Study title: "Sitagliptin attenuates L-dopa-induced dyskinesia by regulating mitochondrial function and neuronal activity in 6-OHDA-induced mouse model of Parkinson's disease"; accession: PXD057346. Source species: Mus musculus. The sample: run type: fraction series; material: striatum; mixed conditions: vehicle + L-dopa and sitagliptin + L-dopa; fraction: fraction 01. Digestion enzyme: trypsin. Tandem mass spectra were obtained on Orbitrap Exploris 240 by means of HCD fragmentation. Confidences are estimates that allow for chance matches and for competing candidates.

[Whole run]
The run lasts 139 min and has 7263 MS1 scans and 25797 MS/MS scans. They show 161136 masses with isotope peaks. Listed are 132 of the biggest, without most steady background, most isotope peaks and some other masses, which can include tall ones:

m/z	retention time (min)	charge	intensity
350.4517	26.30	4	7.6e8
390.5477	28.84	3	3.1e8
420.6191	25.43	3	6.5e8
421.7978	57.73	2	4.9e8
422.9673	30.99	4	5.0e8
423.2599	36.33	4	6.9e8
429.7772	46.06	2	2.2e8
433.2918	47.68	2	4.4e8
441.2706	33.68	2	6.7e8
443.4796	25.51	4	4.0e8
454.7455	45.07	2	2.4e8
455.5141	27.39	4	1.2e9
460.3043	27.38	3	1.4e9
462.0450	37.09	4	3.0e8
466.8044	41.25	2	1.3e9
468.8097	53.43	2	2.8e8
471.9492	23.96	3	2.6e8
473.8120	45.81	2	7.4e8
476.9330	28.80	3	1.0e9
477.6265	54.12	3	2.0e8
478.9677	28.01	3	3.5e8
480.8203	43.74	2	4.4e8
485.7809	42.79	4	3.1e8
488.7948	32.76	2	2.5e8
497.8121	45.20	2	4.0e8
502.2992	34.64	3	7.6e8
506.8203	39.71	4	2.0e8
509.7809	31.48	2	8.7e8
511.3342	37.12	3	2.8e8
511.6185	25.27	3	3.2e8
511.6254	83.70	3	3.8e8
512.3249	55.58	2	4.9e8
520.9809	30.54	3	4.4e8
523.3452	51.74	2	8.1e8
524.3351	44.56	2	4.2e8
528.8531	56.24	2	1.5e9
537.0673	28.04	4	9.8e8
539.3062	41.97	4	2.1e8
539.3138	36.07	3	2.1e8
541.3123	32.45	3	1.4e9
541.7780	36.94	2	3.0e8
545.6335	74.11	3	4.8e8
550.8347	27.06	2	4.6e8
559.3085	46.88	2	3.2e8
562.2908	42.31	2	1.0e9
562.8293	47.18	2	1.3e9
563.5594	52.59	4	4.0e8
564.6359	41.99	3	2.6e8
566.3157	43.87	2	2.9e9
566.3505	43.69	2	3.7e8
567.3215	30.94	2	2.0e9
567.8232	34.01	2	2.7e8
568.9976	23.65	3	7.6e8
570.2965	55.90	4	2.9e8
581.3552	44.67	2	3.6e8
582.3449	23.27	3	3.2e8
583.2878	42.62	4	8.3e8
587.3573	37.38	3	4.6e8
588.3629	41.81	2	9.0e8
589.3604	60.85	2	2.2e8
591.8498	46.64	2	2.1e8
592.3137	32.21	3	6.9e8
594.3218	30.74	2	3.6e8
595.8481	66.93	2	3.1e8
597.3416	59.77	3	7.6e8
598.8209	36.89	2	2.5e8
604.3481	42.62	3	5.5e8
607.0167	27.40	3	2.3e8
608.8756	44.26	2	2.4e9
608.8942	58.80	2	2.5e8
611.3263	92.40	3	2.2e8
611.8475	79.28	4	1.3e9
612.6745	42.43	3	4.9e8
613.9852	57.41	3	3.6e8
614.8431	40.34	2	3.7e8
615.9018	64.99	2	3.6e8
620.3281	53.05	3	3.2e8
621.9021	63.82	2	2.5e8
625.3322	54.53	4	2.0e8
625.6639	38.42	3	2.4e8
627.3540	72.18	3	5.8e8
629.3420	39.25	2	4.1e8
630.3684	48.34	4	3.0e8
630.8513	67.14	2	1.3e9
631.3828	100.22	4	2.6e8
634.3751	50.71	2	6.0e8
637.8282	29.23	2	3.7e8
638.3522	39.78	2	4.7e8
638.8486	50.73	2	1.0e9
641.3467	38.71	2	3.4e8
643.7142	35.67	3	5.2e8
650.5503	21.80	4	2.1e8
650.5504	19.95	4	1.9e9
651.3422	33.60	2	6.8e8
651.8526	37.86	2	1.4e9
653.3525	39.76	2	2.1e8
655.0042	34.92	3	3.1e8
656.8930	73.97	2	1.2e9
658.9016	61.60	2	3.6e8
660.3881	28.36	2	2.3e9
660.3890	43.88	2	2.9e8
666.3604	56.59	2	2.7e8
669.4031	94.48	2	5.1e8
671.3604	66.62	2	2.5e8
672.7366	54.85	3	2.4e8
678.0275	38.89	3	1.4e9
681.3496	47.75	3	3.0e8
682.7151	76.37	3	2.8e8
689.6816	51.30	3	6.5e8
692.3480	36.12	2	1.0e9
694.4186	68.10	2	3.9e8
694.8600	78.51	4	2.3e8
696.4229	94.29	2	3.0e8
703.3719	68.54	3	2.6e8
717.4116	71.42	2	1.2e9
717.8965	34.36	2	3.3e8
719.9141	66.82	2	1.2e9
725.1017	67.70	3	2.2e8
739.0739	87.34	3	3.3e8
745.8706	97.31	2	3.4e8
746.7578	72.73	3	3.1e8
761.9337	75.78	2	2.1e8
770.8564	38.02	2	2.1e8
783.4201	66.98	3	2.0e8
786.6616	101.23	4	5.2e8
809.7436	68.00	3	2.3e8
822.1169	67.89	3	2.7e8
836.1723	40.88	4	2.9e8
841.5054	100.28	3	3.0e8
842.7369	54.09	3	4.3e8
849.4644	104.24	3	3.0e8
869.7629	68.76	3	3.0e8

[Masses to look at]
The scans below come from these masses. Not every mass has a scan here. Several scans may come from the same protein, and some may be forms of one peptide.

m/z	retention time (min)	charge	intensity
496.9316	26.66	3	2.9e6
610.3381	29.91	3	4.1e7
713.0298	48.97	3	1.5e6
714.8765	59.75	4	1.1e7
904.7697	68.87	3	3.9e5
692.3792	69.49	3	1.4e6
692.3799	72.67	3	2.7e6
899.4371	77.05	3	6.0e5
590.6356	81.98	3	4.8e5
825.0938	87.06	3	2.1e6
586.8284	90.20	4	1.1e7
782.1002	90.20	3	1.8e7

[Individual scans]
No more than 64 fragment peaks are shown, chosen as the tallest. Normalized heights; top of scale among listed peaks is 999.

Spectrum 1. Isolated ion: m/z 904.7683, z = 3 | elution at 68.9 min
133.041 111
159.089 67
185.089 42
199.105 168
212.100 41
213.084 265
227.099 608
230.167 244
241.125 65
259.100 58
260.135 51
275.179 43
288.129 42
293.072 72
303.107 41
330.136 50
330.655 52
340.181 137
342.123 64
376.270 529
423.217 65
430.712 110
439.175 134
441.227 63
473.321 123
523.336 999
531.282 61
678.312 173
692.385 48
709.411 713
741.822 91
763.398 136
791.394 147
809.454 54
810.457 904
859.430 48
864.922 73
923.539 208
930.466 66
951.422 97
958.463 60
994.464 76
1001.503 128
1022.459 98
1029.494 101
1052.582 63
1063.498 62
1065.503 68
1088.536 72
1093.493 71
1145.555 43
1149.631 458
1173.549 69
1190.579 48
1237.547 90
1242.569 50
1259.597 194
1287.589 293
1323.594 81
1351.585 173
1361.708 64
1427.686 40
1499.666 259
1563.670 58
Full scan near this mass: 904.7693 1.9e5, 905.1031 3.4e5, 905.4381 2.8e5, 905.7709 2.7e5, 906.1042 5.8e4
ID: TRTATM(+15.99)LC(+57.02)AASGNPDPEITWFK(+229.16), almost certain
Source protein: Receptor-type tyrosine-protein phosphatase S (Ptprs, B0V2N1) (or a close relative)
Ions assigned: 523.336 = y2 | 810.457 = y4 | 709.411 = y3 | 227.099 = internal-PE | 376.270 = y1 | 1149.631 = y7 | 1287.589 = b13-CH4SO | 213.084 = internal-PD | 1499.666 = b15-CH4SO | 230.167 = intact tag | 923.539 = y5 | 1351.585 = b13 | 678.312 = b6 | 199.105 = internal-PE-CO | 791.394 = b7 | 340.181 = internal-PEI | 763.398 = a7 | 439.175 = internal-PDPE | 133.041 = immonium C(cam) | 1029.494 = b10-CH4SO | 1022.459 = b9 | 951.422 = b8 | 1237.547 = b12 | 1323.594 = a13 | 994.464 = a9 | 1093.493 = b10 | 1173.549 = b12-CH4SO | 1065.503 = a10 | 159.089 = immonium W | 241.125 = b2-NH3 | 342.123 = internal-DPE | 1361.708 = y9 | 441.227 = internal-PEIT | 1052.582 = y6 | 531.282 = b5 | 958.463 = b9-CH4SO | 259.100 = internal-SGN | 1563.670 = b15 | 330.655 = b6-H2O(2+) | 260.135 = internal-TW-CO | 330.136 = internal-ASGN | 692.385 = y3-NH3 | 185.089 = internal-PD-CO | 288.129 = internal-TW | 303.107 = internal-C(+57.02)AA | 212.100 = internal-NP

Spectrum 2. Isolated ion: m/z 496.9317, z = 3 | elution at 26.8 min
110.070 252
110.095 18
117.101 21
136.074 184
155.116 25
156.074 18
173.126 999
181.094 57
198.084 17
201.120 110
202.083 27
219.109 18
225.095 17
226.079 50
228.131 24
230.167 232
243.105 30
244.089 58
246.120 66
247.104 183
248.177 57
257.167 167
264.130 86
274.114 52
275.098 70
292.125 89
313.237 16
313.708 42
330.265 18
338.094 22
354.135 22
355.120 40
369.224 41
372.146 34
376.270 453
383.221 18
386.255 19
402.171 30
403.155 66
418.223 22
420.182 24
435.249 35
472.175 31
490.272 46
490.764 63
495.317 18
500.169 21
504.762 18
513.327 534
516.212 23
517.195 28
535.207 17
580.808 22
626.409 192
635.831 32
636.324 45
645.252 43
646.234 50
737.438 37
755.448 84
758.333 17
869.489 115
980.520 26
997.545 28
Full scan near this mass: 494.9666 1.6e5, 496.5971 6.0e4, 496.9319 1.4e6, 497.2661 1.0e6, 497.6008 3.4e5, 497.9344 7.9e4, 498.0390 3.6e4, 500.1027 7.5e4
ID: TVQYQNELHK(+229.16), almost certain
Source protein: Ras-related protein Rab-22A (Rab22a, P35285)
Ions assigned: 173.126 = a2 | 513.327 = y2 | 376.270 = y1 | 110.070 = immonium H | 230.167 = intact tag | 626.409 = y3 | 136.074 = immonium Y | 257.167 = y2(2+) | 869.489 = y5 | 201.120 = b2 | 292.125 = internal-QY | 264.130 = internal-QY-CO | 755.448 = y4 | 490.764 = y6-NH3(2+) | 244.089 = internal-NE | 226.079 = internal-NE-H2O | 490.272 = y6-H2O(2+) | 636.324 = y8-NH3(2+) | 313.708 = y3(2+) | 369.224 = y4-H2O(2+) | 737.438 = y4-H2O | 435.249 = y5(2+) | 372.146 = internal-QNE | 635.831 = y8-H2O(2+) | 243.105 = internal-QN | 997.545 = y6 | 980.520 = y6-NH3 | 228.131 = internal-VQ | 420.182 = internal-QYQ | 354.135 = internal-QNE-H2O | 580.808 = y7(2+) | 495.317 = y2-H2O | 535.207 = internal-YQNE

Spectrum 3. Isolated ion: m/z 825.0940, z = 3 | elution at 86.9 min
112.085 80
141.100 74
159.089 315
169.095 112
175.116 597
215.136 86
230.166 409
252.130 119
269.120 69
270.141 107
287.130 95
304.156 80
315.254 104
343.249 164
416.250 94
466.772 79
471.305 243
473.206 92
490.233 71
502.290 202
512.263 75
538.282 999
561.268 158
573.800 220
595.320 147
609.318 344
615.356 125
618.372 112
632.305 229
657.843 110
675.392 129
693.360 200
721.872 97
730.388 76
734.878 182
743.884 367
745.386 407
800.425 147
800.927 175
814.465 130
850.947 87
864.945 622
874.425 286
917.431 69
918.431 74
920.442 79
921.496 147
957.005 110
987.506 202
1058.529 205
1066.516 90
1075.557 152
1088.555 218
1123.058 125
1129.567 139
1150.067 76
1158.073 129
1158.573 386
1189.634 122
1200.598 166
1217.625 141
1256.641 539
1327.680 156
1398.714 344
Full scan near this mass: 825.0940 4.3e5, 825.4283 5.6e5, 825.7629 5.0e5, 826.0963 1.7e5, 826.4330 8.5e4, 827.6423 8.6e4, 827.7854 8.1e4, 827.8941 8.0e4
ID: (+229.16)-LQFGREDAAPATLELAAWER, almost certain
Source protein: Receptor-type tyrosine-protein phosphatase S (Ptprs, B0V2N1)
Ions assigned: 538.282 = b7(2+) | 864.945 = b14(2+) | 175.116 = y1 | 1256.641 = y11 | 230.166 = intact tag | 745.386 = y6 | 743.884 = b12(2+) | 609.318 = b9(2+) | 1398.714 = y13 | 159.089 = immonium W | 874.425 = y7 | 471.305 = b2 | 632.305 = y5 | 573.800 = b8(2+) | 1088.555 = y9 | 1058.529 = b7-NH3 | 987.506 = y8 | 693.360 = b11(2+) | 734.878 = b12-H2O(2+) | 800.927 = b13(2+) M+1 | 1200.598 = b9-NH3 | 343.249 = b1 | 561.268 = y4 | 1327.680 = y12 | 1075.557 = b7 | 800.425 = b13(2+) | 1217.625 = b9 | 1129.567 = b8-NH3 | 814.465 = b5-NH3 | 675.392 = b4 | 1189.634 = a9 | 252.130 = internal-PAT-H2O | 618.372 = b3 | 169.095 = internal-AP | 657.843 = b10(2+) | 957.005 = b16(2+) | 270.141 = internal-PAT | 315.254 = a1 | 287.130 = y2-NH3 | 416.250 = b5(2+) | 473.206 = y3-NH3 | 215.136 = internal-TL | 304.156 = y2 | 112.085 = immonium R-NH3 | 512.263 = internal-PATLE | 141.100 = internal-AP-CO | 490.233 = y3

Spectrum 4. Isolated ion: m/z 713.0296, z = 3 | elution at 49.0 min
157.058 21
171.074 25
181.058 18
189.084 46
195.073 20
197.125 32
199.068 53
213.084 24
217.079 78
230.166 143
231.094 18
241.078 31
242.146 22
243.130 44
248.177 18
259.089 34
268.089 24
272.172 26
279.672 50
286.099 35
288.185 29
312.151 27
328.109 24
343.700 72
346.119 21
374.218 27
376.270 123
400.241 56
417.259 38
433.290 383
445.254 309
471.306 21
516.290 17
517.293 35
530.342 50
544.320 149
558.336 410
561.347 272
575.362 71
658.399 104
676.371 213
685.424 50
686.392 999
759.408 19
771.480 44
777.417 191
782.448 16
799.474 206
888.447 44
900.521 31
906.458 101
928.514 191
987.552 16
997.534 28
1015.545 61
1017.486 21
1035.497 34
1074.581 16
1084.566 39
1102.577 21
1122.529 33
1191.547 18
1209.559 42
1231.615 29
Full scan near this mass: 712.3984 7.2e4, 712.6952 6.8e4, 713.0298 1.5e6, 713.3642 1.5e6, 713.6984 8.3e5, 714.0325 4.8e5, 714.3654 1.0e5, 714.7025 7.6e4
ID: (+229.16)-SGALQIESSEETDQGK(+229.16), almost certain
Source protein: Receptor-type tyrosine-protein phosphatase S (Ptprs, B0V2N1)
Ions assigned: 686.392 = b5 | 558.336 = b4 | 433.290 = y2 | 445.254 = b3 | 561.347 = y3 | 676.371 = y4 | 799.474 = b6 | 777.417 = y5 | 928.514 = b7 | 544.320 = y3-NH3 | 230.166 = intact tag | 376.270 = y1 | 658.399 = a5 | 906.458 = y6 | 217.079 = internal-ES | 1015.545 = b8 | 199.068 = internal-ES-H2O | 530.342 = a4 | 189.084 = internal-ES-CO | 771.480 = a6 | 888.447 = y6-H2O | 243.130 = internal-IE | 1209.559 = y9 | 1084.566 = b9-H2O | 417.259 = a3 | 1035.497 = y7 | 259.089 = internal-EE | 1122.529 = y8 | 241.078 = internal-EE-H2O | 900.521 = a7 | 1231.615 = b10 | 997.534 = b8-H2O | 374.218 = b2 | 328.109 = internal-SEE-H2O | 213.084 = internal-ET-H2O | 242.146 = internal-LQ | 1017.486 = y7-H2O | 346.119 = internal-SEE | 1102.577 = b9 | 759.408 = y5-H2O | 231.094 = internal-ET | 1191.547 = y9-H2O | 782.448 = b6-NH3 | 1074.581 = a9 | 987.552 = a8

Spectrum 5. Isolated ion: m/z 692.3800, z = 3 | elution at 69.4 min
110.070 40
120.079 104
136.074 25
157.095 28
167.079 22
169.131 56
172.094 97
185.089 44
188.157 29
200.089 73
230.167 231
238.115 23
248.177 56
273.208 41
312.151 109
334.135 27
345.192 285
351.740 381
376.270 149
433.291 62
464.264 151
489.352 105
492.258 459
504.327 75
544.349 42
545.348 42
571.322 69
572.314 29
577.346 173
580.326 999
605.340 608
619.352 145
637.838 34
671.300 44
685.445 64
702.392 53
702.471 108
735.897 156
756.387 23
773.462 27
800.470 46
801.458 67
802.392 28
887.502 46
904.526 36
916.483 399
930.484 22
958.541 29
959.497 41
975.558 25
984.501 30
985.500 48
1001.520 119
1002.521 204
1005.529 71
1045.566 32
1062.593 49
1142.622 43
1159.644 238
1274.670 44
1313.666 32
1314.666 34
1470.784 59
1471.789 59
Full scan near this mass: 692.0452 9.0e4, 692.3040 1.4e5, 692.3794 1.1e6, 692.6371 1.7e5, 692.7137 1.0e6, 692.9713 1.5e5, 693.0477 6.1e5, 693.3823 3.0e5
ID: (+229.16)-DFLPVDPSASN(+0.98)GRIK(+229.16), almost certain
Source protein: Receptor-type tyrosine-protein phosphatase S (Ptprs, B0V2N1)
Ions assigned: 580.326 = y9(2+) | 605.340 = b3 | 492.258 = b2 | 916.483 = b6 | 351.740 = y4(2+) | 345.192 = b1 | 1159.644 = y9 | 230.167 = intact tag | 577.346 = a3 | 735.897 = y12(2+) | 464.264 = a2 | 376.270 = y1 | 312.151 = internal-PVD | 702.471 = y4 | 489.352 = y2 | 120.079 = immonium F | 571.322 = y9-H2O(2+) | 801.458 = b5 | 685.445 = y4-NH3 | 1471.789 = y12 M+1 | 1470.784 = y12 | 702.392 = b4 | 1062.593 = y8 | 887.502 = y6-NH3 | 800.470 = y5-NH3 | 1274.670 = y10 | 185.089 = internal-PS | 1142.622 = y9-NH3 | 904.526 = y6 | 637.838 = y10(2+) | 1045.566 = y8-NH3 | 958.541 = y7-NH3 | 157.095 = internal-PS-CO | 773.462 = a5 | 975.558 = y7 | 167.079 = internal-PS-H2O

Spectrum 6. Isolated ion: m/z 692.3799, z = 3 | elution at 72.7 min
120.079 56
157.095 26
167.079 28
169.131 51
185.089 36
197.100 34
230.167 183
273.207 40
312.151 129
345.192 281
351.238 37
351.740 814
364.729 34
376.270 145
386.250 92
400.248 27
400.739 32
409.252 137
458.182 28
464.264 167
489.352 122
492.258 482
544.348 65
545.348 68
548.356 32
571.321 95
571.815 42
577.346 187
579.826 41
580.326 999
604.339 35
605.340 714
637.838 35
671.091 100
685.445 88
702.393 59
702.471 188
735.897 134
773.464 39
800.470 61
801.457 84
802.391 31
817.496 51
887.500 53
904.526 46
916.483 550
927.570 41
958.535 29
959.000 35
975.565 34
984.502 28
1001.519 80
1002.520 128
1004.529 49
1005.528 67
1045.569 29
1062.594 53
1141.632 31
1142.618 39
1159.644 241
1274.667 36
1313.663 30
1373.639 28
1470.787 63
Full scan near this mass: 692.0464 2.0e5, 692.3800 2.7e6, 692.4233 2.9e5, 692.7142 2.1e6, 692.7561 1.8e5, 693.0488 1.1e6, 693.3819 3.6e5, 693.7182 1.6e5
The same precursor as scan 5, but 3 min later. Recurring here: scan 5's y7, y8, y9, y9(2+), y10, y10(2+), y12 and y12(2+).
ID: (+229.16)-DFLPVDPSASN(+0.98)GRIK(+229.16), almost certain
Source protein: Receptor-type tyrosine-protein phosphatase S (Ptprs, B0V2N1)
Ions assigned: 580.326 = y9(2+) | 351.740 = y4(2+) | 605.340 = b3 | 916.483 = b6 | 492.258 = b2 | 345.192 = b1 | 1159.644 = y9 | 702.471 = y4 | 577.346 = a3 | 230.167 = intact tag | 464.264 = a2 | 376.270 = y1 | 409.252 = y5(2+) | 735.897 = y12(2+) | 312.151 = internal-PVD | 489.352 = y2 | 571.321 = y9-H2O(2+) | 685.445 = y4-NH3 | 801.457 = b5 | 1470.787 = y12 | 800.470 = y5-NH3 | 702.393 = b4 | 120.079 = immonium F | 887.500 = y6-NH3 | 1062.594 = y8 | 817.496 = y5 | 904.526 = y6 | 571.815 = y9-NH3(2+) | 1142.618 = y9-NH3 | 773.464 = a5 | 1274.667 = y10 | 185.089 = internal-PS | 637.838 = y10(2+) | 975.565 = y7 | 400.739 = y5-NH3(2+) | 1141.632 = y9-H2O | 958.535 = y7-NH3 | 1045.569 = y8-NH3 | 458.182 = internal-PSASN(+0.98) | 167.079 = internal-PS-H2O | 157.095 = internal-PS-CO

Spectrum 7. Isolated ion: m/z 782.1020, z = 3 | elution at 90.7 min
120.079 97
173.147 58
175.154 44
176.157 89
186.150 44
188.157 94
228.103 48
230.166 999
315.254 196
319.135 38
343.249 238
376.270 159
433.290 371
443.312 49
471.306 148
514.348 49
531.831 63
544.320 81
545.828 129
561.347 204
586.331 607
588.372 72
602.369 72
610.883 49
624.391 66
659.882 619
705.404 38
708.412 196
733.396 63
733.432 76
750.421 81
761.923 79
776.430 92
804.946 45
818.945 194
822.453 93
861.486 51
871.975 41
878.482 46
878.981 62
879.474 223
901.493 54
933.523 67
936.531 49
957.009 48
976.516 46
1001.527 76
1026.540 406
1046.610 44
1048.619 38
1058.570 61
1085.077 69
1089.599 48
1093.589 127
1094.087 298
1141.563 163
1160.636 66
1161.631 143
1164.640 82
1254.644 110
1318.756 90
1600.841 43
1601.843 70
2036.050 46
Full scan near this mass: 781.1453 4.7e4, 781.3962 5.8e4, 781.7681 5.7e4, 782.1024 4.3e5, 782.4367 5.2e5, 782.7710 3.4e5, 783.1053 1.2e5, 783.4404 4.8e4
ID: (+229.16)-LQDFK(+229.16)LDFGNFQGK(+229.16), almost certain
Source protein: Gamma-glutamylcyclotransferase (Ggct, Q9D7X8)
Ions assigned: 230.166 = intact tag | 659.882 = b7(2+) | 586.331 = b3 | 1026.540 = y7 | 433.290 = y2 | 343.249 = b1 | 879.474 = y6 | 561.347 = y3 | 315.254 = a1 | 708.412 = y4 | 818.945 = b10(2+) | 1141.563 = y8 | 376.270 = y1 | 471.306 = b2 | 545.828 = b5(2+) | 1254.644 = y9 | 120.079 = immonium F | 822.453 = y5 | 776.430 = precursor-NH3(3+) | 1318.756 = b7 | 544.320 = y3-NH3 | 761.923 = b9(2+) | 733.432 = internal-DFK(+229.16)L | 1001.527 = y13(2+) | 602.369 = b6(2+) | 733.396 = b4 | 443.312 = a2 | 319.135 = internal-FGN | 705.404 = a4

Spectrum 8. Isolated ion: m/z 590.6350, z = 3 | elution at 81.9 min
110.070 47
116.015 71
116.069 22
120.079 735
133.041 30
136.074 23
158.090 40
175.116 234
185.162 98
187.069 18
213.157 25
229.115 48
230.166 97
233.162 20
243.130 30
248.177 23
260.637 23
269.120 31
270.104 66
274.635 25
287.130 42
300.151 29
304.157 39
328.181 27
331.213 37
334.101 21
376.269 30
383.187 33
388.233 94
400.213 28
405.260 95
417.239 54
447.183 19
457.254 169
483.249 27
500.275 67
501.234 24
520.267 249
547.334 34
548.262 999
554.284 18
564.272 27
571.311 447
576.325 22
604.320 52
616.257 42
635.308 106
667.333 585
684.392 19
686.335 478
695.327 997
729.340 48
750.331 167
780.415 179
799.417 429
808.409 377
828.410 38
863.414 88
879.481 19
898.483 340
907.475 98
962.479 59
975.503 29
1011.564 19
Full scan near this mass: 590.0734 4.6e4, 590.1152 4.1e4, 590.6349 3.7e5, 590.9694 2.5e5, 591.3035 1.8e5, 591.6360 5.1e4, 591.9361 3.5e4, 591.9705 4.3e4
ID: (+229.16)-TGC(+57.02)FIVIDAM(+15.99)LER, almost certain
Source protein: Receptor-type tyrosine-protein phosphatase S (Ptprs, B0V2N1) (or a close relative)
Ions assigned: 548.262 = b3 | 695.327 = b4 | 120.079 = immonium F | 667.333 = a4 | 686.335 = y6-CH4SO | 571.311 = y5-CH4SO | 799.417 = y7-CH4SO | 808.409 = b5 | 898.483 = y8-CH4SO | 520.267 = a3 | 175.116 = y1 | 780.415 = a5 | 750.331 = y6 | 635.308 = y5 | 185.162 = internal-IV-CO | 907.475 = b6 | 230.166 = intact tag | 388.233 = b2 | 863.414 = y7 | 500.275 = y4-CH4SO | 962.479 = y8 | 417.239 = y3 | 229.115 = internal-ID | 287.130 = y2-NH3 | 158.090 = y1-NH3 | 304.157 = y2 | 331.213 = b1 | 243.130 = internal-LE | 133.041 = immonium C(cam) | 300.151 = internal-IDA | 400.213 = y3-NH3 | 564.272 = y4 | 328.181 = internal-VID | 213.157 = internal-IV | 334.101 = internal-DAM(+15.99) | 879.481 = a6 | 447.183 = internal-IDAM(+15.99) | 1011.564 = y9-CH4SO | 187.069 = internal-DA

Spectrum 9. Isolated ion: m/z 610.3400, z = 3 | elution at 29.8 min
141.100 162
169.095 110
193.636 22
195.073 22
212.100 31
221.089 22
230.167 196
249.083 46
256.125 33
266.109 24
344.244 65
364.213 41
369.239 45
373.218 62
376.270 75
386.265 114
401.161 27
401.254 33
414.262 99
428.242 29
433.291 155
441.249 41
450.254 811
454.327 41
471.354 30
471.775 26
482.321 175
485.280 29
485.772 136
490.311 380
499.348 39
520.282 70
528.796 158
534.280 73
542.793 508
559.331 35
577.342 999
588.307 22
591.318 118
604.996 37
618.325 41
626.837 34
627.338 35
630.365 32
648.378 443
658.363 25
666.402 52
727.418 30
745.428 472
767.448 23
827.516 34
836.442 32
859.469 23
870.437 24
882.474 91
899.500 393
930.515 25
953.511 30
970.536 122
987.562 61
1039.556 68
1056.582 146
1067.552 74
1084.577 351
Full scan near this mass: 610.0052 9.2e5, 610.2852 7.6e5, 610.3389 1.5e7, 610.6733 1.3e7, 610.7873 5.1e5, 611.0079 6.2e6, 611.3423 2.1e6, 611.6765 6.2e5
ID: (+229.16)-RIPSTDANPASGGK(+229.16), almost certain
Source protein: Ras-related protein Rab-22A (Rab22a, P35285)
Ions assigned: 577.342 = y4 | 450.254 = b6(2+) | 542.793 = b8(2+) | 745.428 = y6 | 648.378 = y5 | 899.500 = b6 | 490.311 = y3 | 1084.577 = b8 | 230.167 = intact tag | 482.321 = b2-NH3 | 141.100 = internal-PA-CO | 433.291 = y2 | 1056.582 = a8 | 485.772 = b7(2+) | 970.536 = b7 | 591.318 = b9(2+) | 386.265 = b1 | 169.095 = internal-PA | 882.474 = b6-NH3 | 376.270 = y1 | 1067.552 = b8-NH3 | 534.280 = b8-NH3(2+) | 373.218 = y6(2+) | 666.402 = b4-NH3 | 441.249 = b6-H2O(2+) | 364.213 = y6-H2O(2+) | 618.325 = b10-NH3(2+) | 499.348 = b2 | 627.338 = b10(2+) M+1 | 559.331 = y4-H2O | 626.837 = b10(2+) | 256.125 = internal-PAS | 630.365 = y5-H2O | 212.100 = internal-NP | 471.354 = a2 | 953.511 = b7-NH3 | 727.418 = y6-H2O | 401.161 = internal-PSTD | 767.448 = b5-NH3 | 859.469 = y7 | 193.636 = b1(2+)

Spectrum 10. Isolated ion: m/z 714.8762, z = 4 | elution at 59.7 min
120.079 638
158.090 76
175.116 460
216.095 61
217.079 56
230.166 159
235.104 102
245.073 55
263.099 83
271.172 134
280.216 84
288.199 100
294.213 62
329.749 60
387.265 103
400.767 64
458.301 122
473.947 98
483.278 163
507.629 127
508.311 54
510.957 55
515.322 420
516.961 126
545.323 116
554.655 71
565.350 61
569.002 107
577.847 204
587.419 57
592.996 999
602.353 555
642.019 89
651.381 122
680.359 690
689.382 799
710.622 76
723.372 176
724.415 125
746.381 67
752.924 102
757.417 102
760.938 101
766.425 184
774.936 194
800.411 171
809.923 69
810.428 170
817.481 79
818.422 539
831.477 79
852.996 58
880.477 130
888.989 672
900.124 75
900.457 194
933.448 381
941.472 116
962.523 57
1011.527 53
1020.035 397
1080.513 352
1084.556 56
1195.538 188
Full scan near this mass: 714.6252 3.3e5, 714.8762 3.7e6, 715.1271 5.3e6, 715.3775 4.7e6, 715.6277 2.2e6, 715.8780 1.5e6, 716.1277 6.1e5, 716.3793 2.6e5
ID: (+229.16)-K(+229.16)VNSQRFETIDFDESSGAVLR, almost certain
Source protein: Receptor-type tyrosine-protein phosphatase S (Ptprs, B0V2N1)
Ions assigned: 592.996 = b11(3+) | 689.382 = y7 | 680.359 = b13(3+) | 888.989 = b11(2+) | 120.079 = immonium F | 602.353 = y6 | 818.422 = y8 | 175.116 = y1 | 515.322 = y5 | 1020.035 = b13(2+) | 933.448 = y9 | 1080.513 = y10 | 577.847 = b6-NH3(2+) | 774.936 = b9(2+) | 1195.538 = y11 | 766.425 = b9-NH3(2+) | 723.372 = b14(3+) | 483.278 = b8(3+) | 230.166 = intact tag | 271.172 = y2-NH3 | 880.477 = b11-NH3(2+) | 516.961 = b9(3+) | 724.415 = b8(2+) | 651.381 = b7-NH3(2+) | 458.301 = y4 | 387.265 = y3 | 235.104 = internal-DF-CO | 288.199 = y2 | 642.019 = b12(3+) | 263.099 = internal-DF | 831.477 = b10(2+) | 158.090 = y1-NH3 | 710.622 = precursor-NH3(4+) | 554.655 = b10(3+) | 400.767 = b3(2+) | 294.213 = b1(2+) | 216.095 = internal-SQ | 962.523 = b12(2+) | 587.419 = b1 | 217.079 = internal-ES | 1084.556 = b14(2+) | 245.073 = internal-DE | 508.311 = b5(2+) | 1011.527 = b13-NH3(2+)

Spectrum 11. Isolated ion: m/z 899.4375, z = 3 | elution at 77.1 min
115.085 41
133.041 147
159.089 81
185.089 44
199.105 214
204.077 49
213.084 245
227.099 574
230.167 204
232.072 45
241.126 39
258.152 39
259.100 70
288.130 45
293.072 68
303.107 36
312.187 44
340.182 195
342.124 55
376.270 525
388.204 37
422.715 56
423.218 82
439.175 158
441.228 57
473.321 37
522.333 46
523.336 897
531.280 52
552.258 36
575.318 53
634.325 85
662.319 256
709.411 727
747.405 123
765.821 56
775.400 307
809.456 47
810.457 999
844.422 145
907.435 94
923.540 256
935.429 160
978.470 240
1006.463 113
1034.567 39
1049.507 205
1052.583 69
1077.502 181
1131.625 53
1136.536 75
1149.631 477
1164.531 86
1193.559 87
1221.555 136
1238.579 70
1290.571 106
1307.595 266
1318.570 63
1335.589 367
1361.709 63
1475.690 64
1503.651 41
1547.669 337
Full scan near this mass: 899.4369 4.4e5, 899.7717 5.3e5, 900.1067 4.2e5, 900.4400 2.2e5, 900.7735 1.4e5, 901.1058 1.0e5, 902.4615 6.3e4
Relative to scan 1, the neutral mass is about 15.99 Da lighter. Recurring here: that scan's y1, y2, y3, y4, y5, y6, y7 and y9. Moved by the same mass: that scan's b6 to 662.319, b7 to 775.400, b8 to 935.429, b9 to 1006.463, b10 to 1077.502.
ID: TRTATMLC(+57.02)AASGNPDPEITWFK(+229.16), almost certain
Source protein: Receptor-type tyrosine-protein phosphatase S (Ptprs, B0V2N1) (or a close relative)
Ions assigned: 810.457 = y4 | 523.336 = y2 | 709.411 = y3 | 227.099 = internal-PE | 376.270 = y1 | 1149.631 = y7 | 1335.589 = b13 | 1547.669 = b15 | 775.400 = b7 | 1307.595 = a13 | 923.540 = y5 | 662.319 = b6 | 213.084 = internal-PD | 978.470 = a9 | 199.105 = internal-PE-CO | 1049.507 = a10 | 230.167 = intact tag | 340.182 = internal-PEI | 1077.502 = b10 | 935.429 = b8 | 439.175 = internal-PDPE | 133.041 = immonium C(cam) | 1221.555 = b12 | 747.405 = a7 | 1006.463 = b9 | 907.435 = a8 | 1193.559 = a12 | 1164.531 = b11 | 634.325 = a6 | 159.089 = immonium W | 1136.536 = a11 | 259.100 = internal-SGN | 1052.583 = y6 | 1361.709 = y9 | 1318.570 = b13-NH3 | 441.228 = internal-PEIT | 765.821 = b15-NH3(2+) | 342.124 = internal-DPE | 1131.625 = y7-H2O | 575.318 = y7(2+) | 531.280 = b5 | 204.077 = internal-C(+57.02)A-CO | 232.072 = internal-C(+57.02)A | 288.130 = internal-TW | 185.089 = internal-PD-CO | 258.152 = b2 | 241.126 = b2-NH3 | 1034.567 = y6-H2O | 388.204 = b7(2+) | 303.107 = internal-C(+57.02)AA | 552.258 = internal-PDPEI

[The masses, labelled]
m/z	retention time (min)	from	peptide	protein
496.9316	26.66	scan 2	TVQYQNELHK(+229.16)	Rab22a
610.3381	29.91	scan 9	(+229.16)-RIPSTDANPASGGK(+229.16)	Rab22a
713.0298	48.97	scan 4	(+229.16)-SGALQIESSEETDQGK(+229.16)	Ptprs
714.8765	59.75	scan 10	(+229.16)-K(+229.16)VNSQRFETIDFDESSGAVLR	Ptprs
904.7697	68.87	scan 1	TRTATM(+15.99)LC(+57.02)AASGNPDPEITWFK(+229.16)	Ptprs (or a close relative)
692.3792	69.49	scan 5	(+229.16)-DFLPVDPSASN(+0.98)GRIK(+229.16)	Ptprs
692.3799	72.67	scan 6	(+229.16)-DFLPVDPSASN(+0.98)GRIK(+229.16)	Ptprs
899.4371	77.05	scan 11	TRTATMLC(+57.02)AASGNPDPEITWFK(+229.16)	Ptprs (or a close relative)
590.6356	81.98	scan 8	(+229.16)-TGC(+57.02)FIVIDAM(+15.99)LER	Ptprs (or a close relative)
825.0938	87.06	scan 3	(+229.16)-LQFGREDAAPATLELAAWER	Ptprs
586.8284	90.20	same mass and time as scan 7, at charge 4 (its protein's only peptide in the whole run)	(+229.16)-LQDFK(+229.16)LDFGNFQGK(+229.16)	Ggct (rests on one peptide)
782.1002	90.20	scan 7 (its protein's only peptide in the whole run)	(+229.16)-LQDFK(+229.16)LDFGNFQGK(+229.16)	Ggct (rests on one peptide)

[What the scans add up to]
- Scans 1, 3, 4, 5, 6, 8, 10 and 11: 6 peptides of Receptor-type tyrosine-protein phosphatase S (Ptprs, B0V2N1). These scans cover residues 72-92, 149-185, 189-204, 846-865 and 1555-1567 of its 1907 residues. 2 of the peptides could also come from a close relative.
- Scans 2 and 9: 2 peptides of Ras-related protein Rab-22A (Rab22a, P35285). These scans cover residues 46-55 and 165-178 of its 194 residues.